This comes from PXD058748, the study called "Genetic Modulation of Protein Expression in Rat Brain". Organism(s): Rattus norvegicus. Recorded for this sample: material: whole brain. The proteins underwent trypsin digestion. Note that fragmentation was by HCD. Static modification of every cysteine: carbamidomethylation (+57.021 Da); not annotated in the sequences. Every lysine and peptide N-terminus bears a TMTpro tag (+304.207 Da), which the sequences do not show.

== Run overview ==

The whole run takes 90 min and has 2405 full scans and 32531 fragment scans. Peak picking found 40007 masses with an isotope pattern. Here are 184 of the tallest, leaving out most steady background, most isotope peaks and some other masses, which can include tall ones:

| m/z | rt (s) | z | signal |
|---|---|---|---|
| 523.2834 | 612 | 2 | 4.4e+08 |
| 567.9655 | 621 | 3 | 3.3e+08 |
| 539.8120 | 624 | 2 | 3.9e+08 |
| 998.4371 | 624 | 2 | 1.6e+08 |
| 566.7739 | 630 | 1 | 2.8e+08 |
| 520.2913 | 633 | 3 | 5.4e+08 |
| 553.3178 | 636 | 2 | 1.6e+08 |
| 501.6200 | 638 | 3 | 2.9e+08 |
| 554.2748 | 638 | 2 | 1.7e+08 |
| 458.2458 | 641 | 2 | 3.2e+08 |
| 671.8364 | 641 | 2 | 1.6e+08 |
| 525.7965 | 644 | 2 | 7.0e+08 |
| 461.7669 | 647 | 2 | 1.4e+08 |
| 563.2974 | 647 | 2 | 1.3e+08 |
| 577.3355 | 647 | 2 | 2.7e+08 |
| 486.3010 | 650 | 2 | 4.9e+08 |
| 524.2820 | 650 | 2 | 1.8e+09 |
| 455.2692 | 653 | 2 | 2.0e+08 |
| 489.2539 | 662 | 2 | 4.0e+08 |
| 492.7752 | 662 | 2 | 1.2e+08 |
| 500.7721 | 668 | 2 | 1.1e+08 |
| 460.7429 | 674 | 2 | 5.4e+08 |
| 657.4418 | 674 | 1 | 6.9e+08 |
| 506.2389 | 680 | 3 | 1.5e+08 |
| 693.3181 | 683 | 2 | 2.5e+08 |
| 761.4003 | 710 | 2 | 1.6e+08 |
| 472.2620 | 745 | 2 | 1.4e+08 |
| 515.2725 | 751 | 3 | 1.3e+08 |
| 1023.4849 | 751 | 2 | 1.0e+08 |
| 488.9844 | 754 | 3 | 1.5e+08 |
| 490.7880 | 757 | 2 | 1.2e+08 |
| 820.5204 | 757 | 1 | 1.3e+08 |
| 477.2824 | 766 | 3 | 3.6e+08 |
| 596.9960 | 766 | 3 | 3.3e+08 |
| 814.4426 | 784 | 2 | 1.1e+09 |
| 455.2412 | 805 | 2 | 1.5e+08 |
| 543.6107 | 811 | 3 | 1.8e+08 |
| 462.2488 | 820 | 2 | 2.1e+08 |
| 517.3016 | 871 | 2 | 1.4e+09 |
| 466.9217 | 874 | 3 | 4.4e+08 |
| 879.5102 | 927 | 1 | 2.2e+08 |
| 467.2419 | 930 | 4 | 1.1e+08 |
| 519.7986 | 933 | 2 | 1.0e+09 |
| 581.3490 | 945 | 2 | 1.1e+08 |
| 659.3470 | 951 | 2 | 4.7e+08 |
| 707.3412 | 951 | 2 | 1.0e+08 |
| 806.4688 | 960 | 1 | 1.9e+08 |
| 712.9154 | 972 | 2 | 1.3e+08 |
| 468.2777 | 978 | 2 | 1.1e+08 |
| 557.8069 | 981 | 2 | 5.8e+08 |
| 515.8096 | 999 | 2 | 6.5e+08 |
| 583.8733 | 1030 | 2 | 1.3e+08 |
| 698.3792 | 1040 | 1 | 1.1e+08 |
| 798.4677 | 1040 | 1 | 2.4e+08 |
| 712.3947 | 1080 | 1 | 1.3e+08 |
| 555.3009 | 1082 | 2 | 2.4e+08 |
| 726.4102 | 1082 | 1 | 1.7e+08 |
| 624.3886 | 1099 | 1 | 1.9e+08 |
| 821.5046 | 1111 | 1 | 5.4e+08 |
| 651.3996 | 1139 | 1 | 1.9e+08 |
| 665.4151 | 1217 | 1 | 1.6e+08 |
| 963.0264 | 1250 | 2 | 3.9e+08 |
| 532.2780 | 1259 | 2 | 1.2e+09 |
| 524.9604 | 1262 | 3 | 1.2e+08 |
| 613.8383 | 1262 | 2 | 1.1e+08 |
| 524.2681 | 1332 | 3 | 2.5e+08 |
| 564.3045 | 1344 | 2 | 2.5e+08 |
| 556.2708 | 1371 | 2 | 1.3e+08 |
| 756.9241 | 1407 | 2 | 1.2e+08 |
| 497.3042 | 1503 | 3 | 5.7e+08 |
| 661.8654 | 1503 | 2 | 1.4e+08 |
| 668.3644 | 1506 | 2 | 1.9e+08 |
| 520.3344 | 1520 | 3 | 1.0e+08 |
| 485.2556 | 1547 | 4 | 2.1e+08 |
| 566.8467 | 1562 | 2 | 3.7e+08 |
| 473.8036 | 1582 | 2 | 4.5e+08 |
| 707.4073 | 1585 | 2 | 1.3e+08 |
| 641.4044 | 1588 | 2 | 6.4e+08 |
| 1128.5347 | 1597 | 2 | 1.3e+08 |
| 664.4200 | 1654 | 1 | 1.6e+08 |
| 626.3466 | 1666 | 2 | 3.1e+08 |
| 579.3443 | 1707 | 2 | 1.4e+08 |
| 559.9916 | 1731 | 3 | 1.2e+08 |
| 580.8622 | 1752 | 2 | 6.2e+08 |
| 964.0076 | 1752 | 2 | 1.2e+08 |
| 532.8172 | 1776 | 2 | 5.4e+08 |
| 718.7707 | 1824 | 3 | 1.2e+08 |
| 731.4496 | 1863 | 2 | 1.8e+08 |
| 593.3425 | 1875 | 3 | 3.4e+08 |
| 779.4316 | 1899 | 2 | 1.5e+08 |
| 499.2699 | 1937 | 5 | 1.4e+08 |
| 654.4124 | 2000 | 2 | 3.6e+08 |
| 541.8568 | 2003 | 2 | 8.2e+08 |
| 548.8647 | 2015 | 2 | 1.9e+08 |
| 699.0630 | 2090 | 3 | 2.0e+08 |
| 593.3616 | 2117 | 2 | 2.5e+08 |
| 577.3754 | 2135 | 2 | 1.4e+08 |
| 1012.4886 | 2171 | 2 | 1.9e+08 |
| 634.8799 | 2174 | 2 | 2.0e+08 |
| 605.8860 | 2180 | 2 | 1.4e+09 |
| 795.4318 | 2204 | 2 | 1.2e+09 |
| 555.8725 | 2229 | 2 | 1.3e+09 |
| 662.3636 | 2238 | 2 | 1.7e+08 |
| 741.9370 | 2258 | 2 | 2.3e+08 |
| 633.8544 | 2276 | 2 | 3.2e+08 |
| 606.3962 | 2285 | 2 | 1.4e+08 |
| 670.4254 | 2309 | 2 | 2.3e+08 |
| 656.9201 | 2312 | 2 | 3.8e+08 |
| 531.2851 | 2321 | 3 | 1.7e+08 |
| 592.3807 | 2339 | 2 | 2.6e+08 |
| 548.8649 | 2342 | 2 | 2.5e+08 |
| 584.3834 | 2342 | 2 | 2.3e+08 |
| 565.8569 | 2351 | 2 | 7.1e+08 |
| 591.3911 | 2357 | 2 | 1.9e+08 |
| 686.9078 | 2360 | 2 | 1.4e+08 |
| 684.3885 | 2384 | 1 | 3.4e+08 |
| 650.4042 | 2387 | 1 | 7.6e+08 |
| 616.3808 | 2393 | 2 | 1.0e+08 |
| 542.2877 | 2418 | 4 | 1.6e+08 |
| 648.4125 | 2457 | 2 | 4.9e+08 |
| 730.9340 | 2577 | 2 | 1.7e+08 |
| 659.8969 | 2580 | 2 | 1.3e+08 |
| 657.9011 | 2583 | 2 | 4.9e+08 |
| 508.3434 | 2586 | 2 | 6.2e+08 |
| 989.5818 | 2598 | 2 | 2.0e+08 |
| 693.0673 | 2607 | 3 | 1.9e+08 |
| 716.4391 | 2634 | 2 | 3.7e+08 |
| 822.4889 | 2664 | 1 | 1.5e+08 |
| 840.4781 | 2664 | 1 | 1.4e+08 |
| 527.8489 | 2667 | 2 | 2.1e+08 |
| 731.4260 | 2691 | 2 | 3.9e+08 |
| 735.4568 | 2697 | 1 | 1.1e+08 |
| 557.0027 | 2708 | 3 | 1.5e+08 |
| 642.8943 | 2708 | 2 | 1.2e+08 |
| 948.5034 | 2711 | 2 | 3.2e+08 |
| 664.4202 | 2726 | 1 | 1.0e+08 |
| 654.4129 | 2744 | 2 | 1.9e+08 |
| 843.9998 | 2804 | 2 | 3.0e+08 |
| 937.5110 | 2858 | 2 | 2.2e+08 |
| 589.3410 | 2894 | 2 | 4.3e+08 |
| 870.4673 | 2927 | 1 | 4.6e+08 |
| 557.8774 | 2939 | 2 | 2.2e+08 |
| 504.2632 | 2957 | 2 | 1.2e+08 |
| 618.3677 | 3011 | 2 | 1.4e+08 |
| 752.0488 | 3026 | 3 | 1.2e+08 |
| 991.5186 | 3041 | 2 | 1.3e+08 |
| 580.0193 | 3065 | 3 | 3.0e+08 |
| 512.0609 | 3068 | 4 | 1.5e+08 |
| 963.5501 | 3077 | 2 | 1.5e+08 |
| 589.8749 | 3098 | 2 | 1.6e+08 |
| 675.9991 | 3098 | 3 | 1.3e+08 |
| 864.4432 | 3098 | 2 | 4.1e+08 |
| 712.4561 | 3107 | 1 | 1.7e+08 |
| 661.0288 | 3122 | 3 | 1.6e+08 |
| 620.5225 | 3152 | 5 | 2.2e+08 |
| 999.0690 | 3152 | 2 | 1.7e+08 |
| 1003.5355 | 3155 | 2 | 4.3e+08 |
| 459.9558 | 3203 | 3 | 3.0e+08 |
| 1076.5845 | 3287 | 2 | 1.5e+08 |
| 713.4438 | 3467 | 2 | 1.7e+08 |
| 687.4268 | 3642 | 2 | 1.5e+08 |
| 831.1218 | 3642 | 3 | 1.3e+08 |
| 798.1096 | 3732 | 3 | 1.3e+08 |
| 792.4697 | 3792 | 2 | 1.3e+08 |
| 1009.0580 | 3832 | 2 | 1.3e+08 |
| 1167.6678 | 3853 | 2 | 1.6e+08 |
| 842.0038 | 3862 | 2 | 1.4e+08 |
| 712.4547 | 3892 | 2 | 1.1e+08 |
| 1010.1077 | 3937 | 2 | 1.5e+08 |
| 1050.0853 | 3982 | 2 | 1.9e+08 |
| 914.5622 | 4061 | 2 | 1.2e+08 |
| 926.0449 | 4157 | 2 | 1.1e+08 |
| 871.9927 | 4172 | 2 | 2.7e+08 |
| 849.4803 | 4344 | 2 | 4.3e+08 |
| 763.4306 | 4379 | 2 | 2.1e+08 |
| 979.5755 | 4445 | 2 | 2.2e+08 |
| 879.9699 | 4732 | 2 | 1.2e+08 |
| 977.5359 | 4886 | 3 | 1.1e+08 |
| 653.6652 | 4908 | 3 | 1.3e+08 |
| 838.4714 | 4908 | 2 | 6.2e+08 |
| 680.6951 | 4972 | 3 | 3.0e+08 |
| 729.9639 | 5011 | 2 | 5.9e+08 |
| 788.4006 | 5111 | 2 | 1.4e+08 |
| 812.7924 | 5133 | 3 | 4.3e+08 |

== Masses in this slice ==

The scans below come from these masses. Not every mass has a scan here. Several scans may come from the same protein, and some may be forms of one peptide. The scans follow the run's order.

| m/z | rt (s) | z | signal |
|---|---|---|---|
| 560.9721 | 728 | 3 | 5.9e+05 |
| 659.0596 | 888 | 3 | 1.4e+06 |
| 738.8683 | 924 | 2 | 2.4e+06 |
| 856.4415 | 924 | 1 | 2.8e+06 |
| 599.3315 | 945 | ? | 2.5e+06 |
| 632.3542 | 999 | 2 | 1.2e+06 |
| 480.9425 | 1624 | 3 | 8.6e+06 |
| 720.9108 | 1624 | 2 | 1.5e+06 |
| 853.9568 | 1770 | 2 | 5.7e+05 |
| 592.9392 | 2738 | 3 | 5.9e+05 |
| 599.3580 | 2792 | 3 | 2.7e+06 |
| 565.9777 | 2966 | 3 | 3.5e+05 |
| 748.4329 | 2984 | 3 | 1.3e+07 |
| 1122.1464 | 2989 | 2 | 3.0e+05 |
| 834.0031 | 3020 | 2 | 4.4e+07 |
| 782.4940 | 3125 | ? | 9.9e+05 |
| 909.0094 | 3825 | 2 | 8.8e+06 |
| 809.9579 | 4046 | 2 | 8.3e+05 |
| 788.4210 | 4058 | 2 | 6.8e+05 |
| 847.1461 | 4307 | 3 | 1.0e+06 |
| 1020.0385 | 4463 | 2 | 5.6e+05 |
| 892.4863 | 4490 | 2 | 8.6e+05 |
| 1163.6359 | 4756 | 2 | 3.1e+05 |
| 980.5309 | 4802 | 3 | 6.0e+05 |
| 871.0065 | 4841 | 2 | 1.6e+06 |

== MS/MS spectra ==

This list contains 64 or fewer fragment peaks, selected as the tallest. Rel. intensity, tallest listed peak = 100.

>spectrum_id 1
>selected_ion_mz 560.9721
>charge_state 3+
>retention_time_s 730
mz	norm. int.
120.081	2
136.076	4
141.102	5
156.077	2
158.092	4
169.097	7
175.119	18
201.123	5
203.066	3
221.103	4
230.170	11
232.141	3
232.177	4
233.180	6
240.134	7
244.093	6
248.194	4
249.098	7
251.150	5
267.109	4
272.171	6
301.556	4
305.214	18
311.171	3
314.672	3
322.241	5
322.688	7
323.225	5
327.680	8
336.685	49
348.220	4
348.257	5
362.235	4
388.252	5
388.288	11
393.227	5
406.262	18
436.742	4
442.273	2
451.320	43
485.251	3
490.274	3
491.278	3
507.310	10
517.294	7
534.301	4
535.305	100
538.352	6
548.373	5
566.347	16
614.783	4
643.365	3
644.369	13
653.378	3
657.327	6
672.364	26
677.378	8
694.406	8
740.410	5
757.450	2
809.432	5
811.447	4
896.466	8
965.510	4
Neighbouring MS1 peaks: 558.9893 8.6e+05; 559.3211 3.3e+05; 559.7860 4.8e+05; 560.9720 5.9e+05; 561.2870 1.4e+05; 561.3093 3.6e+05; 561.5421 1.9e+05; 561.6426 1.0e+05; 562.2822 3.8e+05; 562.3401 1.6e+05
Identified fragments:
  451.320 y1
  566.347 y2
  694.406 y3
  809.432 y4
  896.466 y5
  406.262 b1
  535.305 b2
  672.364 b3
  336.685 b3++
  393.227 b4++
  436.742 b5++
  677.378 y3-NH3
  517.294 b2-H2O
  327.680 b3-H2O++
  485.251 b6-H2O++
  507.310 a2
  644.369 a3
  201.123 int. LS
  203.066 int. SD
  244.093 int. DQ
  249.098 int. EH-H2O
  251.150 int. HL
  267.109 int. EH
  305.214 tag ion
Suggested sequence: TEHLSDQDK 0.99
From: Ankyrin repeat domain 13 family, member D (Predicted) (Ankrd13d, A6HYX0)

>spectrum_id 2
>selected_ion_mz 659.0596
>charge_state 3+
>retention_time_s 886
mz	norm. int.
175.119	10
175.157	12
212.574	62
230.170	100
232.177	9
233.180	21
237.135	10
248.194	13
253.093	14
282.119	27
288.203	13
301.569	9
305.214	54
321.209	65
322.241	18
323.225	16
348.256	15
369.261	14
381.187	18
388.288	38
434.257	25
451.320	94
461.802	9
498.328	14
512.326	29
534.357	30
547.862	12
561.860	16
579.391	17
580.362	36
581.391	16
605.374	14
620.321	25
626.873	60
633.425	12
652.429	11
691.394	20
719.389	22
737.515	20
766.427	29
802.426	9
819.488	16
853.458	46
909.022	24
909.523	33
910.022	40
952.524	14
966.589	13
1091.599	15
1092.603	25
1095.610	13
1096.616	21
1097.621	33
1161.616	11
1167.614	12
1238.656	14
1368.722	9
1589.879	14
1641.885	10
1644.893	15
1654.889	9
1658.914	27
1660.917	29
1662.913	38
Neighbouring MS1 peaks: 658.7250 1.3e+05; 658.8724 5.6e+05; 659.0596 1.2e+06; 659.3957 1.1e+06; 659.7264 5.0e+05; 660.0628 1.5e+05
Identified fragments:
  451.320 y1
  580.362 y2
  766.427 y4
  853.458 y5
  952.524 y6
  1167.614 y9
  1238.656 y10
  737.515 b1
  369.261 b1++
  461.802 b4++
  512.326 b5++
  561.860 b6++
  605.374 b7++
  691.394 y3-H2O
  305.214 tag ion
Suggested sequence: KAGGTVSGEEK 0.99
From: Acylamino-acid-releasing enzyme (Apeh, P13676)

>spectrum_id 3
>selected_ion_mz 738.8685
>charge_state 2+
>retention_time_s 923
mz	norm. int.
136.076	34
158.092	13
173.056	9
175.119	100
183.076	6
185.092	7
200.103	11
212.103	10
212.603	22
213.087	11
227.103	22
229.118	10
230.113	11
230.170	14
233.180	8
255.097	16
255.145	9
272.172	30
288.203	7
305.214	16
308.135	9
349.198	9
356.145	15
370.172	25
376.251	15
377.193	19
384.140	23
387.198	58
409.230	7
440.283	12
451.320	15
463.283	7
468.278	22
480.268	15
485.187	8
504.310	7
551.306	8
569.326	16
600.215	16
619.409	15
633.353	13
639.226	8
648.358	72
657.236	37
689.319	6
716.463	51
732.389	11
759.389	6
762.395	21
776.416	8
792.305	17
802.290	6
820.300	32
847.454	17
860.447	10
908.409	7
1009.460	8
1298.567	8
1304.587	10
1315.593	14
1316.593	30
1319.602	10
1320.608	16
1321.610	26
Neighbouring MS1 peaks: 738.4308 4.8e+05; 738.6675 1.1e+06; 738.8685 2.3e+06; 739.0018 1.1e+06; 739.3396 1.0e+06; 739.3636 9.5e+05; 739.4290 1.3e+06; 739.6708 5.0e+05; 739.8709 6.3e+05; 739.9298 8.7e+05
Identified fragments:
  175.119 y1
  387.198 y3
  908.409 y7
  1009.460 y8
  468.278 b1
  569.326 b2
  732.389 b3
  860.447 b4
  158.092 y1-NH3
  370.172 y3-NH3
  440.283 a1
  136.076 imm Y
  305.214 tag ion
Suggested sequence: YTYQTEPDR 0.99
From: AMP deaminase 3 (Ampd3, O09178)
Looks chimeric with: AQEEPPAK (2+), giving y1 451.320, b2 504.310, y3 619.409, b3 633.353, y4 716.463, b4 762.395

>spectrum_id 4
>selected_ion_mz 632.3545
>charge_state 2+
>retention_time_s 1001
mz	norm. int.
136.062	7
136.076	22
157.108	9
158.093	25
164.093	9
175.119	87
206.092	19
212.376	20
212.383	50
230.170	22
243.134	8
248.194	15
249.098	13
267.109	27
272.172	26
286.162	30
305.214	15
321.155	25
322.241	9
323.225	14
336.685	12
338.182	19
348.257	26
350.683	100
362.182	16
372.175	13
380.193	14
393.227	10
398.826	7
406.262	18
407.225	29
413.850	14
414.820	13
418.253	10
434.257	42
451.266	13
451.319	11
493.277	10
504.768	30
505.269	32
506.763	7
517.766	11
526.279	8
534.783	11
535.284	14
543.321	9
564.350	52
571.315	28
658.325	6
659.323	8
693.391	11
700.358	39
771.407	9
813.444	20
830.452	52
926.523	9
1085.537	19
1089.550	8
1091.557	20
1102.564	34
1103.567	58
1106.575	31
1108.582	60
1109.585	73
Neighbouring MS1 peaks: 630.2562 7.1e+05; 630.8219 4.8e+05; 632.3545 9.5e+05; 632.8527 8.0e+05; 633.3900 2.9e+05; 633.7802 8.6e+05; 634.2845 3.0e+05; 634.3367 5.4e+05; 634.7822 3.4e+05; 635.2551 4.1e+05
Identified fragments:
  175.119 y1
  338.182 y2
  451.266 y3
  564.350 y4
  693.391 y5
  830.452 y6
  434.257 b1
  571.315 b2
  700.358 b3
  813.444 b4
  407.225 b4++
  926.523 b5
  157.108 y1-H2O
  158.093 y1-NH3
  321.155 y2-NH3
  406.262 a1
  543.321 a2
  362.182 int. HEL-H2O
  380.193 int. HEL
  493.277 int. HELL
  136.076 imm Y
  305.214 tag ion
Suggested sequence: EHELLYR 0.99
From: MTCL family member 3 (Mtcl3, A0ABK0L8H3)

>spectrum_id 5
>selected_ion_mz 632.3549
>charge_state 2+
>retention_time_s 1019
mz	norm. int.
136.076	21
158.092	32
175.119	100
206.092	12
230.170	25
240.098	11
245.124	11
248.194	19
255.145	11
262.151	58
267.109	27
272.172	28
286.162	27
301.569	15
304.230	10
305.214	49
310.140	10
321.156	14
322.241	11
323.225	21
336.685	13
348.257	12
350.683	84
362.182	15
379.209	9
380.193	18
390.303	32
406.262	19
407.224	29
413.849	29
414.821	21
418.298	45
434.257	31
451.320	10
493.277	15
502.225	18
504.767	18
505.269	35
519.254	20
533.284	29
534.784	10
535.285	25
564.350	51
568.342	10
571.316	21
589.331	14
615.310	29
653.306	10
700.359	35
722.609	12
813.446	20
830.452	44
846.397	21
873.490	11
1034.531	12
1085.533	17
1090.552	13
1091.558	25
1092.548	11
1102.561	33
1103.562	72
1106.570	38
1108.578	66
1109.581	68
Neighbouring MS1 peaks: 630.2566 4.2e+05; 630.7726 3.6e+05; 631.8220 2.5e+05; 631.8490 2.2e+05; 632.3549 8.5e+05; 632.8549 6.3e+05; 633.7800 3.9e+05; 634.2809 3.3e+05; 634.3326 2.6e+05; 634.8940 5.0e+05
The same precursor as scan 4 and at about the same time. Recurring here: that scan's b1, b2, b3, b4, b4++, y1, y4 and y6.
Identified fragments:
  175.119 y1
  564.350 y4
  830.452 y6
  434.257 b1
  571.316 b2
  700.359 b3
  813.446 b4
  407.224 b4++
  158.092 y1-NH3
  321.156 y2-NH3
  406.262 a1
  362.182 int. HEL-H2O
  380.193 int. HEL
  493.277 int. HELL
  136.076 imm Y
  305.214 tag ion
Suggested sequence: EHELLYR 0.90
From: MTCL family member 3 (Mtcl3, A0ABK0L8H3)

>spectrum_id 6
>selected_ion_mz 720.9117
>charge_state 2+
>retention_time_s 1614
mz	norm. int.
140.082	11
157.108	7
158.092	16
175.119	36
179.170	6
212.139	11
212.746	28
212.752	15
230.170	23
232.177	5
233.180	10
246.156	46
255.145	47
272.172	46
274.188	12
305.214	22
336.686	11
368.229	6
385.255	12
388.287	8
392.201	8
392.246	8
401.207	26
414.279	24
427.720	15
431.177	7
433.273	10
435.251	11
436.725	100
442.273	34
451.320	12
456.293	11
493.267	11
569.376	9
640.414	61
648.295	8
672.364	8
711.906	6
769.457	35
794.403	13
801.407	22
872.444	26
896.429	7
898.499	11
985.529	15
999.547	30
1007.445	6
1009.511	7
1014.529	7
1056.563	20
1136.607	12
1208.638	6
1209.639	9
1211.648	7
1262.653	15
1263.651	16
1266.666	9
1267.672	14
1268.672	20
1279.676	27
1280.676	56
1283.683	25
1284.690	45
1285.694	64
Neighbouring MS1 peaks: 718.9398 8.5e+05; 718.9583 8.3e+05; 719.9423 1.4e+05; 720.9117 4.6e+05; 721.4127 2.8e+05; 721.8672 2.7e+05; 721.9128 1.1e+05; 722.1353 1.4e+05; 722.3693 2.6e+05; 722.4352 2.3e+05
Identified fragments:
  175.119 y1
  272.172 y2
  385.255 y3
  456.293 y4
  569.376 y5
  640.414 y6
  769.457 y7
  898.499 y8
  999.547 y9
  442.273 b1
  672.364 b3
  801.407 b4
  872.444 b5
  436.725 b5++
  985.529 b6
  493.267 b6++
  1056.563 b7
  157.108 y1-H2O
  158.092 y1-NH3
  255.145 y2-NH3
  368.229 y3-NH3
  427.720 b5-H2O++
  414.279 a1
  711.906 prec-H2O++
  431.177 int. TEEA
  305.214 tag ion
Suggested sequence: HTEEALALPR 0.99
From: Bifunctional epoxide hydrolase 2 (Ephx2, P80299)

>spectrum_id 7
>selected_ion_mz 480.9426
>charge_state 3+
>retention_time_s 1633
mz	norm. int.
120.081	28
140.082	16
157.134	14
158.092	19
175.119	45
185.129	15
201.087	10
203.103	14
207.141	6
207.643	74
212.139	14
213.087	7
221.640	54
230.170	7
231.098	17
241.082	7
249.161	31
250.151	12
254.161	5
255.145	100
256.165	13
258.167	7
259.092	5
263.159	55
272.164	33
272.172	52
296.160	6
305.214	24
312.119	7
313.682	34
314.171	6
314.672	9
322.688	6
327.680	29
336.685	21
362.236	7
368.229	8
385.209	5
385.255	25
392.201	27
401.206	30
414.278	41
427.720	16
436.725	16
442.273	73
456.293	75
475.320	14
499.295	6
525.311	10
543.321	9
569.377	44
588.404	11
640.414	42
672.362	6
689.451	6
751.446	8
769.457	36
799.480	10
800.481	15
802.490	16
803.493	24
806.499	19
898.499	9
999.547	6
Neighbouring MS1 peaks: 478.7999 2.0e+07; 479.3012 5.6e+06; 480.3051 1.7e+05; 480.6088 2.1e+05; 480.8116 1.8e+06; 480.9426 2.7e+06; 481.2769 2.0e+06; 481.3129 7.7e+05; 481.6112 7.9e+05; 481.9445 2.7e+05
Same neutral mass as scan 6, in a different charge state and at about the same time. Shared peaks include that scan's y2, y3, y4, y5, y6, y7, y8 and y9.
Identified fragments:
  175.119 y1
  272.172 y2
  385.255 y3
  456.293 y4
  569.377 y5
  640.414 y6
  769.457 y7
  898.499 y8
  999.547 y9
  442.273 b1
  221.640 b1++
  543.321 b2
  272.164 b2++
  672.362 b3
  336.685 b3++
  401.206 b4++
  436.725 b5++
  158.092 y1-NH3
  254.161 y2-H2O
  255.145 y2-NH3
  368.229 y3-NH3
  751.446 y7-H2O
  525.311 b2-H2O
  263.159 b2-H2O++
  327.680 b3-H2O++
  392.201 b4-H2O++
  427.720 b5-H2O++
  414.278 a1
  157.134 int. AL-CO
  185.129 int. AL
  201.087 int. EA
  203.103 int. TE-CO
  213.087 int. TE-H2O
  231.098 int. TE
  241.082 int. EE-H2O
  256.165 int. ALA
  259.092 int. EE
  296.160 int. EAL-H2O
  314.171 int. EAL
  385.209 int. EALA
  305.214 tag ion
Suggested sequence: HTEEALALPR 0.99
From: Bifunctional epoxide hydrolase 2 (Ephx2, P80299)

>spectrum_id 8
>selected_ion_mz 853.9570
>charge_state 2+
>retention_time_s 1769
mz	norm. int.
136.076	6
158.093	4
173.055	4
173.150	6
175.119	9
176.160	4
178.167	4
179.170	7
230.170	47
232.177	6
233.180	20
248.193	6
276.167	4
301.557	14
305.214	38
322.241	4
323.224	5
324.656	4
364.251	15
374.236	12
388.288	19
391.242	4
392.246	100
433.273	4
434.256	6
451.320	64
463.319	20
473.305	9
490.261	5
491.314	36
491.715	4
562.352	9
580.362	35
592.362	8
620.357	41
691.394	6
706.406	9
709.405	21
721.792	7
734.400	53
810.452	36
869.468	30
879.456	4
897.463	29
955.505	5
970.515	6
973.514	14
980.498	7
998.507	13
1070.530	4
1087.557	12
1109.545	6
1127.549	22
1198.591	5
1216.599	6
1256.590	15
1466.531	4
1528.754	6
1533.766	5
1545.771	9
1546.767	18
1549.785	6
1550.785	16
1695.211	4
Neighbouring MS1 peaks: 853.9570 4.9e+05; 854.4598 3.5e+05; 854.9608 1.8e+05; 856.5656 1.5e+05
Identified fragments:
  451.320 y1
  580.362 y2
  709.405 y3
  810.452 y4
  973.514 y5
  1087.557 y6
  1216.599 y7
  392.246 b1
  491.314 b2
  620.357 b3
  734.400 b4
  897.463 b5
  998.507 b6
  1127.549 b7
  1256.590 b8
  562.352 y2-H2O
  691.394 y3-H2O
  955.505 y5-H2O
  1070.530 y6-NH3
  1198.591 y7-H2O
  473.305 b2-H2O
  879.456 b5-H2O
  980.498 b6-H2O
  1109.545 b7-H2O
  364.251 a1
  463.319 a2
  592.362 a3
  706.406 a4
  869.468 a5
  970.515 a6
  136.076 imm Y
  305.214 tag ion
Suggested sequence: SVENYTEEK 0.99
From: BICD cargo adaptor 1 (Bicd1, A0A8I5ZKI9)

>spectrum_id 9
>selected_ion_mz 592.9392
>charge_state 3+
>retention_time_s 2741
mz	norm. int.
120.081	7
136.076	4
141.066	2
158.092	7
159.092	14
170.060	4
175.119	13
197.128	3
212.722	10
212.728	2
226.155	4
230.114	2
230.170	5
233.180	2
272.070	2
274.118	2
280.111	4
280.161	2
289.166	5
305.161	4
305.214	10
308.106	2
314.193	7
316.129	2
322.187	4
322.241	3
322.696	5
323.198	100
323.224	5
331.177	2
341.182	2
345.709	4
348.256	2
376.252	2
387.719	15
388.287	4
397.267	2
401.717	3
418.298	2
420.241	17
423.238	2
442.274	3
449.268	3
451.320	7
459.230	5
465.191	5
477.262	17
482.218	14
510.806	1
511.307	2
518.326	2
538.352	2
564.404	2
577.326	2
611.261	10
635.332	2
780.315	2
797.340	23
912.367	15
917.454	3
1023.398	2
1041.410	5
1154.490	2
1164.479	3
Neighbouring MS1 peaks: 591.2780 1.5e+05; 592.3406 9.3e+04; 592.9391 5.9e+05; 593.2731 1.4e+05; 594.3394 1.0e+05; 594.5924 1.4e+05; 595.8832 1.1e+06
Identified fragments:
  175.119 y1
  322.187 y2
  482.218 y3
  611.261 y4
  797.340 y5
  912.367 y6
  1041.410 y7
  1154.490 y8
  158.092 y1-NH3
  305.161 y2-NH3
  465.191 y3-NH3
  780.315 y5-NH3
  1023.398 y7-H2O
  120.081 imm F
  159.092 imm W
  305.214 tag ion
Suggested sequence: NGM[+15.9949]IEDWECFR 0.99
From: Actin-like protein 6B (Actl6b, P86173)

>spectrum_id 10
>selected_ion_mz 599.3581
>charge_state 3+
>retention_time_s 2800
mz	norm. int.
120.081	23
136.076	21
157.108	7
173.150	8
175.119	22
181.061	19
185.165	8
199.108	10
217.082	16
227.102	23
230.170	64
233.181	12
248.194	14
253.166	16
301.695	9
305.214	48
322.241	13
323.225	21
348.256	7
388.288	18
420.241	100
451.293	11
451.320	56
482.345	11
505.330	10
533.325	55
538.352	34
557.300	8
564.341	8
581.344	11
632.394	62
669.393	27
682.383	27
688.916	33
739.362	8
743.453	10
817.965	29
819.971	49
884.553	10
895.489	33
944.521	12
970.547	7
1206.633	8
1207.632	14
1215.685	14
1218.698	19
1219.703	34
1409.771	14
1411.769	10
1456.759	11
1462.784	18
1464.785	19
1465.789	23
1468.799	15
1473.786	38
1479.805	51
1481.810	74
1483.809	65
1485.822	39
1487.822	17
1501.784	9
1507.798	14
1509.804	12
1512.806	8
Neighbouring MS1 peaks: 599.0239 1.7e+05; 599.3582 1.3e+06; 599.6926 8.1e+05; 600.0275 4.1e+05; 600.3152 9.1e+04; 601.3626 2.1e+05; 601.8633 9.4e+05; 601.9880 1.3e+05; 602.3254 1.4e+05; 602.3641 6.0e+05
Identified fragments:
  451.320 y1
  538.352 y2
  669.393 y3
  895.489 y5
  688.916 y9++
  420.241 b1
  533.325 b2
  632.394 b3
  451.293 b5++
  564.341 b7++
  884.553 b5-NH3
  505.330 a2
  482.345 int. IVLR
  305.214 tag ion
Suggested sequence: DIVLRPEMSK 0.99
From: Bifunctional epoxide hydrolase 2 (Ephx2, P80299)

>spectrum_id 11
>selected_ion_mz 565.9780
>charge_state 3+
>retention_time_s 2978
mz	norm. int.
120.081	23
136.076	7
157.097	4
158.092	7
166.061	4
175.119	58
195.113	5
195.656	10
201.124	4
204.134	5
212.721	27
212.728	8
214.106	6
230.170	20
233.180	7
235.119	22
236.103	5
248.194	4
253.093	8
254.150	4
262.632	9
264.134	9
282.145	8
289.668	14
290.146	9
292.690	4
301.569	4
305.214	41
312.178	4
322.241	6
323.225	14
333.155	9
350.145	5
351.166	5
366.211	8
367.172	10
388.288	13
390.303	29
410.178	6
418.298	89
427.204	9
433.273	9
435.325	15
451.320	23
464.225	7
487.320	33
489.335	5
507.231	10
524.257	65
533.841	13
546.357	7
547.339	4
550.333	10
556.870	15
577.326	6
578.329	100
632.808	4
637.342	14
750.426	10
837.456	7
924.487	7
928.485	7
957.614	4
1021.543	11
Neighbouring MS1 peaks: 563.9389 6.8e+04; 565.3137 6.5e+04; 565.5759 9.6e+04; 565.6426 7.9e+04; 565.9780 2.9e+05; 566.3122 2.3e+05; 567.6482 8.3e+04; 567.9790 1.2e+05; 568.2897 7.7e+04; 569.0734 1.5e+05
Identified fragments:
  175.119 y1
  290.146 y2
  427.204 y3
  214.106 y3++
  524.257 y4
  262.632 y4++
  637.342 y5
  750.426 y6
  837.456 y7
  924.487 y8
  1021.543 y9
  418.298 b1
  578.329 b2
  158.092 y1-NH3
  410.178 y3-NH3
  507.231 y4-NH3
  928.485 b6-H2O
  390.303 a1
  550.333 a2
  195.113 int. PP
  201.124 int. SL
  235.119 int. PH
  253.093 int. HD
  264.134 int. PPS-H2O
  282.145 int. PPS
  350.145 int. PHD
  305.214 tag ion
Suggested sequence: ICPPSSLLPHDR 0.99
From: Potassium channel tetramerization domain containing 16 (Kctd16, A0ABK0M5I7)

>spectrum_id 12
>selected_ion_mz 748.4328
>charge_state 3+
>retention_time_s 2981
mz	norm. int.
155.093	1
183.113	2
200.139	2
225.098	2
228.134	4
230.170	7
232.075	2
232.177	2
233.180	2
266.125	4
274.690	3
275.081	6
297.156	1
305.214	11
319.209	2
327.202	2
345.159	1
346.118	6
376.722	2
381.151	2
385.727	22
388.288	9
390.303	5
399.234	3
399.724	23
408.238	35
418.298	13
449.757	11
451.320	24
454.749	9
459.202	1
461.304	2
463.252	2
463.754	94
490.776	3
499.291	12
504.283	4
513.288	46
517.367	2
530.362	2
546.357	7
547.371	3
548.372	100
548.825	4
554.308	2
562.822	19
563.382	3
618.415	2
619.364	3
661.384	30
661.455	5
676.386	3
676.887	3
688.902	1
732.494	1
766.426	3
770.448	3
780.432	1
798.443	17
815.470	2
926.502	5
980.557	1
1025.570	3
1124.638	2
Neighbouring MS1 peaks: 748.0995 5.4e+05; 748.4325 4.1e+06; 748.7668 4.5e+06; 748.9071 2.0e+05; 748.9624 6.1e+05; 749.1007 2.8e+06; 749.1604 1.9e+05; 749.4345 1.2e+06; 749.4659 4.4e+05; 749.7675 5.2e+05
Identified fragments:
  451.320 y1
  548.372 y2
  274.690 y2++
  661.455 y3
  732.494 y4
  418.298 b1
  546.357 b2
  661.384 b3
  798.443 b4
  399.724 b4++
  926.502 b5
  463.754 b5++
  1025.570 b6
  513.288 b6++
  1124.638 b7
  562.822 b7++
  619.364 b8++
  676.386 b9++
  530.362 y2-H2O
  780.432 b4-H2O
  454.749 b5-H2O++
  504.283 b6-H2O++
  554.308 b7-NH3++
  390.303 a1
  770.448 a4
  200.139 int. QV-CO
  228.134 int. QV
  232.075 int. CA
  266.125 int. HQ
  275.081 int. NC
  327.202 int. QVV
  345.159 int. CAI
  346.118 int. NCA
  381.151 int. QDH
  459.202 int. INCA
  305.214 tag ion
  676.887 b9++ 13C
Suggested sequence: IQDHQVVINCAIPK 0.99
From: ENAH, actin regulator (Enah, A0A8I6GMP8)

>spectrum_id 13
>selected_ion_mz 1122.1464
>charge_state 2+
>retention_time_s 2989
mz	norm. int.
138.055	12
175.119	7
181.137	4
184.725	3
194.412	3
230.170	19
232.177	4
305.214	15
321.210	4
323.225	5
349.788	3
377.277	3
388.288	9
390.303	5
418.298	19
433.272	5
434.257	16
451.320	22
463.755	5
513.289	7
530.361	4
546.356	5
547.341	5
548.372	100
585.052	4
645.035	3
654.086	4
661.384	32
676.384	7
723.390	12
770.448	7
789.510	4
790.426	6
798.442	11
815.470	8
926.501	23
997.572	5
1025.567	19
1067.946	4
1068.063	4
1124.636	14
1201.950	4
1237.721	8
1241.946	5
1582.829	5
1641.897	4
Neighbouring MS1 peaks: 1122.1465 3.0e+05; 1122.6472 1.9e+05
The same neutral mass as scan 12, in a different charge state and at about the same time. Shared peaks include that scan's b3, b4, b5, b6, b7, b9++, y1 and y2.
Identified fragments:
  451.320 y1
  548.372 y2
  418.298 b1
  546.356 b2
  661.384 b3
  798.442 b4
  926.501 b5
  1025.567 b6
  1124.636 b7
  1237.721 b8
  676.384 b9++
  1582.829 b11
  530.361 y2-H2O
  390.303 a1
  770.448 a4
  997.572 a6
  305.214 tag ion
Suggested sequence: IQDHQVVINCAIPK 0.99
From: ENAH, actin regulator (Enah, A0A8I6GMP8)

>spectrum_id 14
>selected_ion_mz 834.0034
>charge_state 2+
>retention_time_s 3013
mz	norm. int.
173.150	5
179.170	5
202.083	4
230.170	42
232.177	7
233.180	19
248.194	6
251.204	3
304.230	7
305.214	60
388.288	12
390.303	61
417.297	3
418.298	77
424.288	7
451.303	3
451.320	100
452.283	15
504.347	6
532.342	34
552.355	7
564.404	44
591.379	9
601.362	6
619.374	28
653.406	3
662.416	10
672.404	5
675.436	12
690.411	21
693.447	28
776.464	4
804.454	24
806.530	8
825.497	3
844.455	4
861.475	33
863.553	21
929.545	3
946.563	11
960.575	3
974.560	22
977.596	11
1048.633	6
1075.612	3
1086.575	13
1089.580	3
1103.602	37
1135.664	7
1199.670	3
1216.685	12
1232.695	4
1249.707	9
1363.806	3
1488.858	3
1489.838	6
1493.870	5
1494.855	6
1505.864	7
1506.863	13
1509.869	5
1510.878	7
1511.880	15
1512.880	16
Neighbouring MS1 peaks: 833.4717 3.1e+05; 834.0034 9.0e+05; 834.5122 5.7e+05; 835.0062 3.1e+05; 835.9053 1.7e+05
Identified fragments:
  451.320 y1
  564.404 y2
  693.447 y3
  806.530 y4
  863.553 y5
  977.596 y6
  1048.633 y7
  1135.664 y8
  1249.707 y9
  418.298 b1
  532.342 b2
  619.374 b3
  690.411 b4
  804.454 b5
  861.475 b6
  974.560 b7
  1103.602 b8
  1216.685 b9
  675.436 y3-H2O
  960.575 y6-NH3
  601.362 b3-H2O
  672.404 b4-H2O
  844.455 b6-NH3
  1086.575 b8-NH3
  1199.670 b9-NH3
  390.303 a1
  504.347 a2
  591.379 a3
  662.416 a4
  776.464 a5
  946.563 a7
  1075.612 a8
  825.497 prec-NH3++
  202.083 int. NS
  305.214 tag ion
Suggested sequence: INSANGLEIK 0.99
From: Limbic system-associated membrane protein (Lsamp, Q62813)

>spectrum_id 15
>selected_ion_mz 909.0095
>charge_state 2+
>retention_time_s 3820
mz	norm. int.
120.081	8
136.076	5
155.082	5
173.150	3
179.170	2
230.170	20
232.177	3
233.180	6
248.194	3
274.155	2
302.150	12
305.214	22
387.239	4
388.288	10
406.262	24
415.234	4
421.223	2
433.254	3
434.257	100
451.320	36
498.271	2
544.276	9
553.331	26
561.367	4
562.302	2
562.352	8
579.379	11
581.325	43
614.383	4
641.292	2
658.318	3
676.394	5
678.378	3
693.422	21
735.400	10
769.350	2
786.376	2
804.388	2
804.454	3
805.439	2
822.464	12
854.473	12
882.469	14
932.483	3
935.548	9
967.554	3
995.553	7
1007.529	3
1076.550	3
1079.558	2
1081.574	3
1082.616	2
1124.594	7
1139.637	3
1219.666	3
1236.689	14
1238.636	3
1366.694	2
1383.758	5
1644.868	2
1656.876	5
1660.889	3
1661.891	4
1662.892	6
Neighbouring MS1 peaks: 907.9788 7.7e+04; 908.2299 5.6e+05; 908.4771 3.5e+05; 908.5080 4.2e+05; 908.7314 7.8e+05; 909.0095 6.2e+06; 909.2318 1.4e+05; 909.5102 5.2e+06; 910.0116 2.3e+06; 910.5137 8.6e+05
Identified fragments:
  451.320 y1
  579.379 y2
  693.422 y3
  822.464 y4
  935.548 y5
  1082.616 y6
  1139.637 y7
  1236.689 y8
  1383.758 y9
  434.257 b1
  581.325 b2
  678.378 b3
  735.400 b4
  882.469 b5
  995.553 b6
  1124.594 b7
  1238.636 b8
  1366.694 b9
  561.367 y2-H2O
  562.352 y2-NH3
  676.394 y3-NH3
  804.454 y4-H2O
  805.439 y4-NH3
  1219.666 y8-NH3
  406.262 a1
  553.331 a2
  854.473 a5
  967.554 a6
  155.082 int. PG
  302.150 int. FPG
  415.234 int. PGFL
  544.276 int. PGFLE
  658.318 int. PGFLEN
  120.081 imm F
  305.214 tag ion
Suggested sequence: EFPGFLENQK 0.99
From: Protein S100-A10 (S100a10, P05943)

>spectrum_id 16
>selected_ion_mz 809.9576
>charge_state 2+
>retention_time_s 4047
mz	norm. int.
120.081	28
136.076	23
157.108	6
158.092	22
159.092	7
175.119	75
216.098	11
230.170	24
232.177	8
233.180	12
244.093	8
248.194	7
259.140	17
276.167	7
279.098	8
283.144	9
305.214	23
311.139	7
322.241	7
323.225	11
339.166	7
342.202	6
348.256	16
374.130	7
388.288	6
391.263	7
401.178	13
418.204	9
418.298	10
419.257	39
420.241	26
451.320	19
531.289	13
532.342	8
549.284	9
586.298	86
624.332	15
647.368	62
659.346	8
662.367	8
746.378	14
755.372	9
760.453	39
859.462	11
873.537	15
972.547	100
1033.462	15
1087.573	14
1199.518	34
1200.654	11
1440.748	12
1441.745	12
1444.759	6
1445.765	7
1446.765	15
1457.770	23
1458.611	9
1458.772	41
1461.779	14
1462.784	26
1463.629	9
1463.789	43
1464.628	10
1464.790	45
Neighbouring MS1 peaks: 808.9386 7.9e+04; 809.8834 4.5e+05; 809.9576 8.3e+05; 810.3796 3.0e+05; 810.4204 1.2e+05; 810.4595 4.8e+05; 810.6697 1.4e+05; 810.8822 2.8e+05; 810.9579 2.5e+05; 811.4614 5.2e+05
Identified fragments:
  175.119 y1
  418.204 y3
  531.289 y4
  659.346 y5
  746.378 y6
  859.462 y7
  972.547 y8
  1087.573 y9
  1200.654 y10
  419.257 b1
  532.342 b2
  647.368 b3
  760.453 b4
  873.537 b5
  157.108 y1-H2O
  158.092 y1-NH3
  401.178 y3-NH3
  391.263 a1
  342.202 int. LDL
  305.214 tag ion
Suggested sequence: NLDLLSQLNER 0.99
From: RAB guanine nucleotide exchange factor 1 (Rabgef1, A0A8I6ABA8)

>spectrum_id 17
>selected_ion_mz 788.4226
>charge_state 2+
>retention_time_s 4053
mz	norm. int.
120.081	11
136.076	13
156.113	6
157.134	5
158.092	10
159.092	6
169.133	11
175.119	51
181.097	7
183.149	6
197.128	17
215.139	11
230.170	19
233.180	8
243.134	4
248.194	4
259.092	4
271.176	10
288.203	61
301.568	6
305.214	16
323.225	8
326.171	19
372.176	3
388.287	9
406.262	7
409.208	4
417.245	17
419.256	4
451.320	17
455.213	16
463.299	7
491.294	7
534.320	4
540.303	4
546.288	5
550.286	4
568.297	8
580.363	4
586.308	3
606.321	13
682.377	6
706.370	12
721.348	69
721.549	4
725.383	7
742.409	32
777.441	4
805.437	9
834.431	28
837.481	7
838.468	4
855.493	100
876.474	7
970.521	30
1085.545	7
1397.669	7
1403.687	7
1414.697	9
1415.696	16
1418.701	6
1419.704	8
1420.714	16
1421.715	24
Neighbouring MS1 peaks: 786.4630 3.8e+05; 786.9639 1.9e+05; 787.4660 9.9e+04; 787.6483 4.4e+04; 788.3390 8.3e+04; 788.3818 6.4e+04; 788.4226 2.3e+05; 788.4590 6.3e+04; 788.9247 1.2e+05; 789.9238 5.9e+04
Identified fragments:
  175.119 y1
  288.203 y2
  417.245 y3
  546.288 y4
  742.409 y6
  855.493 y7
  970.521 y8
  1085.545 y9
  491.294 b1
  606.321 b2
  721.348 b3
  834.431 b4
  158.092 y1-NH3
  271.176 y2-NH3
  725.383 y6-NH3
  837.481 y7-H2O
  838.468 y7-NH3
  463.299 a1
  169.133 int. PV-CO
  197.128 int. PV
  215.139 int. EL-CO
  243.134 int. EL
  259.092 int. EE
  326.171 int. DIP
  372.176 int. EEL
  455.213 int. PVEE
  568.297 int. PVEEL
  159.092 imm W
  305.214 tag ion
Suggested sequence: WDDIPVEELR 0.99
From: Leukemia inhibitory factor receptor (Lifr, O70535)

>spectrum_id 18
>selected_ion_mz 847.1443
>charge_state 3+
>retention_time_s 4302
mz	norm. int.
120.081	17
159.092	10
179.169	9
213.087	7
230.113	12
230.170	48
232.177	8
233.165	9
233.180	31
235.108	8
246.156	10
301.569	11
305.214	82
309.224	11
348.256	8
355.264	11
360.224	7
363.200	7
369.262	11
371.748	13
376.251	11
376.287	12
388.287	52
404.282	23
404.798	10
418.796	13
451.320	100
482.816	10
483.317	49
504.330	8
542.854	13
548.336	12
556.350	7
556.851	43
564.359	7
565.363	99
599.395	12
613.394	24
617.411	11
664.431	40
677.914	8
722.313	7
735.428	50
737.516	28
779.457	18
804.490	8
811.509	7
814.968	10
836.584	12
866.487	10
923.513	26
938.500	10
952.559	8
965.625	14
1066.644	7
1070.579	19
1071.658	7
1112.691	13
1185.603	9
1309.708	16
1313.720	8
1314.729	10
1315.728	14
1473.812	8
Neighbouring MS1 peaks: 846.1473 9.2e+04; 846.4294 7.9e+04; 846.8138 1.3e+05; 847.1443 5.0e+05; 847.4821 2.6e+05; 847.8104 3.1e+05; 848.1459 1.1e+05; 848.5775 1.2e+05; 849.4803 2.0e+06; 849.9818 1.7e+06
Identified fragments:
  451.320 y1
  565.363 y2
  664.431 y3
  779.457 y4
  866.487 y5
  923.513 y6
  1070.579 y7
  1185.603 y8
  737.516 b1
  369.262 b1++
  836.584 b2
  418.796 b2++
  965.625 b3
  483.317 b3++
  1112.691 b4
  556.851 b4++
  613.394 b5++
  677.914 b6++
  735.428 b7++
  938.500 b11++
  548.336 y2-NH3
  120.081 imm F
  305.214 tag ion
Suggested sequence: KVEFLEDFGSDVNK 0.99
From: Pre-mRNA-processing factor 39 (Prpf39, D4A5S9)

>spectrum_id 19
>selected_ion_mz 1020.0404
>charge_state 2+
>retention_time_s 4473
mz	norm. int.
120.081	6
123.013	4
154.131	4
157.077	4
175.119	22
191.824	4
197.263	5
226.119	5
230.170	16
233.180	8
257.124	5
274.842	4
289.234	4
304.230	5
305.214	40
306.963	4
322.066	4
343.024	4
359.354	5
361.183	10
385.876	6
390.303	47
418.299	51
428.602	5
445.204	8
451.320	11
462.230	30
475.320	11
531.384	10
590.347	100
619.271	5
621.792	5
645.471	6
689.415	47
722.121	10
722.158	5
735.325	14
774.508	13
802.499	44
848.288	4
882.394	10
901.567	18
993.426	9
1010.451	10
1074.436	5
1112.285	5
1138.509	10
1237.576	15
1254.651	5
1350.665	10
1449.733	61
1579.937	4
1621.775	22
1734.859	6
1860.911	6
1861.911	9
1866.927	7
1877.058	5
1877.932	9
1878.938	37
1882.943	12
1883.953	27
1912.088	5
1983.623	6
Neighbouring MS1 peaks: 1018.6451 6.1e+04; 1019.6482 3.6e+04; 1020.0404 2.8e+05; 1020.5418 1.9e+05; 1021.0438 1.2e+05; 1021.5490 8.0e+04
Identified fragments:
  175.119 y1
  361.183 y3
  462.230 y4
  735.325 y7
  882.394 y8
  1010.451 y9
  1138.509 y10
  1237.576 y11
  1350.665 y12
  1449.733 y13
  1621.775 y15
  418.299 b1
  475.320 b2
  590.347 b3
  689.415 b4
  802.499 b5
  901.567 b6
  445.204 y4-NH3
  993.426 y9-NH3
  390.303 a1
  774.508 a5
  257.124 int. QQ
  120.081 imm F
  305.214 tag ion
Suggested sequence: IGDVLVQQFSGETGER 0.99
From: Rho/Rac guanine nucleotide exchange factor 18 (Arhgef18, A0A8I5ZLL3)

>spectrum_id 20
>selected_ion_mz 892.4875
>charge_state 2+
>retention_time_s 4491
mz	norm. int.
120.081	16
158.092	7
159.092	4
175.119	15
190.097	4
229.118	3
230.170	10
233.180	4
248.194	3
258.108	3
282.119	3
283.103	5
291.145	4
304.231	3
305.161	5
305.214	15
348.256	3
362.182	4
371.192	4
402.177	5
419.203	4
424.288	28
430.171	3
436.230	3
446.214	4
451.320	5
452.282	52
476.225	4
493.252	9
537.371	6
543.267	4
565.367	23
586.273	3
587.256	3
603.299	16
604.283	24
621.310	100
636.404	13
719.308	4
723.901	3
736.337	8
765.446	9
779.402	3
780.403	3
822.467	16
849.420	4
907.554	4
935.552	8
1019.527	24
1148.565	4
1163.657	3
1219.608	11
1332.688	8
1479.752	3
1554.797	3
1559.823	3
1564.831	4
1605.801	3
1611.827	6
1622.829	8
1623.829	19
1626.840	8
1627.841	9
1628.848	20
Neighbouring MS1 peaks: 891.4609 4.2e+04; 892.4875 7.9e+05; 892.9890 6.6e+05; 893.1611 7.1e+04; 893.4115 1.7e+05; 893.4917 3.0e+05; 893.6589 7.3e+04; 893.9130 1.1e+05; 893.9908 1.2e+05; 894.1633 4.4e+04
Identified fragments:
  175.119 y1
  436.230 y4
  493.252 y5
  621.310 y6
  736.337 y7
  849.420 y8
  1019.527 y10
  1148.565 y11
  1219.608 y12
  1332.688 y13
  452.282 b1
  565.367 b2
  636.404 b3
  765.446 b4
  822.467 b5
  935.552 b6
  1163.657 b8
  158.092 y1-NH3
  305.161 y2-NH3
  362.182 y3-NH3
  419.203 y4-NH3
  476.225 y5-NH3
  604.283 y6-NH3
  719.308 y7-NH3
  424.288 a1
  537.371 a2
  907.554 a6
  229.118 int. ID
  258.108 int. AEG
  371.192 int. IAEG
  120.081 imm F
  305.214 tag ion
Suggested sequence: FIAEGIIDQGGGFR 0.99
From: E3 ubiquitin-protein ligase HECTD3 (Hectd3, F1LVZ9)

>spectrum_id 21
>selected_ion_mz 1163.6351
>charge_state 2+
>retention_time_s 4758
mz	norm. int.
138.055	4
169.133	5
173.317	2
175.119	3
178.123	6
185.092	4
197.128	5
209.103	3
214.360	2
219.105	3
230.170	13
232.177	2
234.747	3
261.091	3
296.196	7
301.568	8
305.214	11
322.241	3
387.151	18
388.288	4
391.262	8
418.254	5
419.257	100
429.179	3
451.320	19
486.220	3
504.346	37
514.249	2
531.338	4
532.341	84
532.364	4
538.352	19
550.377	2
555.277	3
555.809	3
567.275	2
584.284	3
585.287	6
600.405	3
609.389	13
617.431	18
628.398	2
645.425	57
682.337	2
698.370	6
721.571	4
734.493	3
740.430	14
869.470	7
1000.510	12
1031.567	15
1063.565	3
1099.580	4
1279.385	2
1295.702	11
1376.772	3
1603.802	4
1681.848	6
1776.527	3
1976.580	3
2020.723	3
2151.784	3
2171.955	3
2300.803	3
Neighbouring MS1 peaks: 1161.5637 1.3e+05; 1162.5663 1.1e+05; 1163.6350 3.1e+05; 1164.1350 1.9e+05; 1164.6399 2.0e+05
Identified fragments:
  451.320 y1
  538.352 y2
  609.389 y3
  740.430 y4
  869.470 y5
  1000.510 y6
  1099.580 y7
  1295.702 y9
  1681.848 y13
  419.257 b1
  532.341 b2
  645.425 b3
  1031.567 b7
  628.398 b3-NH3
  391.262 a1
  504.346 a2
  617.431 a3
  169.133 int. PV-CO
  185.092 int. PS
  197.128 int. PV
  261.091 int. ME
  296.196 int. PVV
  387.151 int. PSSD
  305.214 tag ion
Suggested sequence: NLLPSSDPVVMEMASK 0.99
From: Serine/threonine-protein kinase mTOR (Mtor, P42346)

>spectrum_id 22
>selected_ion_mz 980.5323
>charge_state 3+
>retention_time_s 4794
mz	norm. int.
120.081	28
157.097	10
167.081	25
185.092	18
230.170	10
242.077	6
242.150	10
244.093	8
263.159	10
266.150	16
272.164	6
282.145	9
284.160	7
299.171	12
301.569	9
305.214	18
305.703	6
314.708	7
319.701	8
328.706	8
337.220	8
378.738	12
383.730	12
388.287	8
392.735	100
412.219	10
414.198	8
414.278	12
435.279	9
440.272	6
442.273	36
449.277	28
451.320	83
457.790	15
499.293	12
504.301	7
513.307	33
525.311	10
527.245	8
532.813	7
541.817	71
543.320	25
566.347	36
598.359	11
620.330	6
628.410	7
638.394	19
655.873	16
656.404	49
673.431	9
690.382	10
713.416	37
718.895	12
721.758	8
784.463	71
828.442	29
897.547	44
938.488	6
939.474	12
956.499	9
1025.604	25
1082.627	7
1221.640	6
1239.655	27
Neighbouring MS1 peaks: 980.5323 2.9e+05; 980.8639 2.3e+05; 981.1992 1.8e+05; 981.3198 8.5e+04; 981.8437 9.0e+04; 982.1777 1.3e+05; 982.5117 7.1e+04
Identified fragments:
  451.320 y1
  566.347 y2
  713.416 y3
  828.442 y4
  956.499 y5
  1239.655 y8
  620.330 y8++
  442.273 b1
  543.320 b2
  272.164 b2++
  656.404 b3
  328.706 b3++
  784.463 b4
  392.735 b4++
  897.547 b5
  449.277 b5++
  1025.604 b6
  513.307 b6++
  1082.627 b7
  541.817 b7++
  598.359 b8++
  655.873 b9++
  938.488 y5-H2O
  939.474 y5-NH3
  1221.640 y8-H2O
  525.311 b2-H2O
  263.159 b2-H2O++
  638.394 b3-H2O
  319.701 b3-H2O++
  383.730 b4-H2O++
  440.272 b5-H2O++
  504.301 b6-H2O++
  532.813 b7-H2O++
  690.382 b10-H2O++
  718.895 b11-H2O++
  414.278 a1
  628.410 a3
  157.097 int. PS-CO
  167.081 int. PS-H2O
  185.092 int. PS
  242.150 int. LQ
  244.093 int. QD
  266.150 int. VPS-H2O
  284.160 int. VPS
  299.171 int. LQG
  412.219 int. PSVQ
  414.198 int. QGLD
  527.245 int. PSVQD
  120.081 imm F
  305.214 tag ion
Suggested sequence: HTLQLQGLDSGFVPSVQDFDK 0.99
From: Oxysterol-binding protein (Osbpl9, A6JYX5)

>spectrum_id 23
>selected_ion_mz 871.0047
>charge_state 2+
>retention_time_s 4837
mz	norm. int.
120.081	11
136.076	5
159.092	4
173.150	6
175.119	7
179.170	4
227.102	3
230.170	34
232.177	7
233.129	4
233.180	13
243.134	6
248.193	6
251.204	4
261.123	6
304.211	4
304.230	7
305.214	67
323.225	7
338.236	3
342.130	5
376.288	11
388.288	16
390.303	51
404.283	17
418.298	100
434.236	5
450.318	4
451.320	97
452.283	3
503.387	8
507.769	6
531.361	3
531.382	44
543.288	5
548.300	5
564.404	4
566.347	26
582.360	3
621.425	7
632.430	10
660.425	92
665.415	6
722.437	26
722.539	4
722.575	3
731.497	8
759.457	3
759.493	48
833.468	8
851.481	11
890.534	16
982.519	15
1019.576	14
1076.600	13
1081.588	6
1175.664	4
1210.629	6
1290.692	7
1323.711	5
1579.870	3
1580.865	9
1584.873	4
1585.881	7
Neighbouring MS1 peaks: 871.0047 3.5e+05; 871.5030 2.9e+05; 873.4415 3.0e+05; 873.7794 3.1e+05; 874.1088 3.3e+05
Identified fragments:
  451.320 y1
  566.347 y2
  665.415 y3
  722.437 y4
  851.481 y5
  982.519 y6
  1081.588 y7
  1210.629 y8
  1323.711 y9
  418.298 b1
  531.382 b2
  660.425 b3
  759.493 b4
  890.534 b5
  1019.576 b6
  1076.600 b7
  1175.664 b8
  1290.692 b9
  833.468 y5-H2O
  390.303 a1
  503.387 a2
  632.430 a3
  731.497 a4
  243.134 int. LE
  305.214 tag ion
Suggested sequence: LLEVMEGVDK 0.99
From: E3 ubiquitin-protein ligase HECTD3 (Hectd3, F1LVZ9)

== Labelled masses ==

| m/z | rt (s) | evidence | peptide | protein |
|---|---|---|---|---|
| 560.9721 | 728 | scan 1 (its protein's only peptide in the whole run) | TEHLSDQDK | Ankrd13d (rests on one peptide) |
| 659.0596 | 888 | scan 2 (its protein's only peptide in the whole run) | KAGGTVSGEEK | Apeh (rests on one peptide) |
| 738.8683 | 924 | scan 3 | YTYQTEPDR | Ampd3 |
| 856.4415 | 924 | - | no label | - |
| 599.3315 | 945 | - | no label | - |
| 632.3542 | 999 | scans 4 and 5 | EHELLYR | Mtcl3 |
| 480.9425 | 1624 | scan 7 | HTEEALALPR | Ephx2 |
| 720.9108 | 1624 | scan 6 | HTEEALALPR | Ephx2 |
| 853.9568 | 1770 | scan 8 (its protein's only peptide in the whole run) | SVENYTEEK | Bicd1 (rests on one peptide) |
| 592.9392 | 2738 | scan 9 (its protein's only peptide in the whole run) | NGM[+15.9949]IEDWECFR | Actl6b (rests on one peptide) |
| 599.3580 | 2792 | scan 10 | DIVLRPEMSK | Ephx2 |
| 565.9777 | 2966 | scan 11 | ICPPSSLLPHDR | Kctd16 |
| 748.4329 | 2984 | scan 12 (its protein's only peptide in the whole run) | IQDHQVVINCAIPK | Enah (rests on one peptide) |
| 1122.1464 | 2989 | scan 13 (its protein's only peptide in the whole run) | IQDHQVVINCAIPK | Enah (rests on one peptide) |
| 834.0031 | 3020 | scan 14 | INSANGLEIK | Lsamp |
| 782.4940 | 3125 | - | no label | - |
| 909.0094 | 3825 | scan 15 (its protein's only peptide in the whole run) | EFPGFLENQK | S100a10 (rests on one peptide) |
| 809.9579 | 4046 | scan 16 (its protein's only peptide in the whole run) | NLDLLSQLNER | Rabgef1 (rests on one peptide) |
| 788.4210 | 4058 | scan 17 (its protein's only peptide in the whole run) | WDDIPVEELR | Lifr (rests on one peptide) |
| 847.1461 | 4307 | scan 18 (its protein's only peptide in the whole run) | KVEFLEDFGSDVNK | Prpf39 (rests on one peptide) |
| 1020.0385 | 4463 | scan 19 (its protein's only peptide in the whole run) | IGDVLVQQFSGETGER | Arhgef18 (rests on one peptide) |
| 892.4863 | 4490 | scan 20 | FIAEGIIDQGGGFR | Hectd3 |
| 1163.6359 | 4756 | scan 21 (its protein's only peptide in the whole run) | NLLPSSDPVVMEMASK | Mtor (rests on one peptide) |
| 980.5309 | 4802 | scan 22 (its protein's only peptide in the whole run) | HTLQLQGLDSGFVPSVQDFDK | Osbpl9 (rests on one peptide) |
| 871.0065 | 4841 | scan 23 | LLEVMEGVDK | Hectd3 |

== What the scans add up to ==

- Scans 6, 7 and 10: 2 peptides of Bifunctional epoxide hydrolase 2 (Ephx2, P80299). These scans cover residues 25-34 and 495-504 of its 554 residues.
- Scans 20 and 23: 2 peptides of E3 ubiquitin-protein ligase HECTD3 (Hectd3, F1LVZ9). These scans cover residues 532-545 and 648-657 of its 861 residues.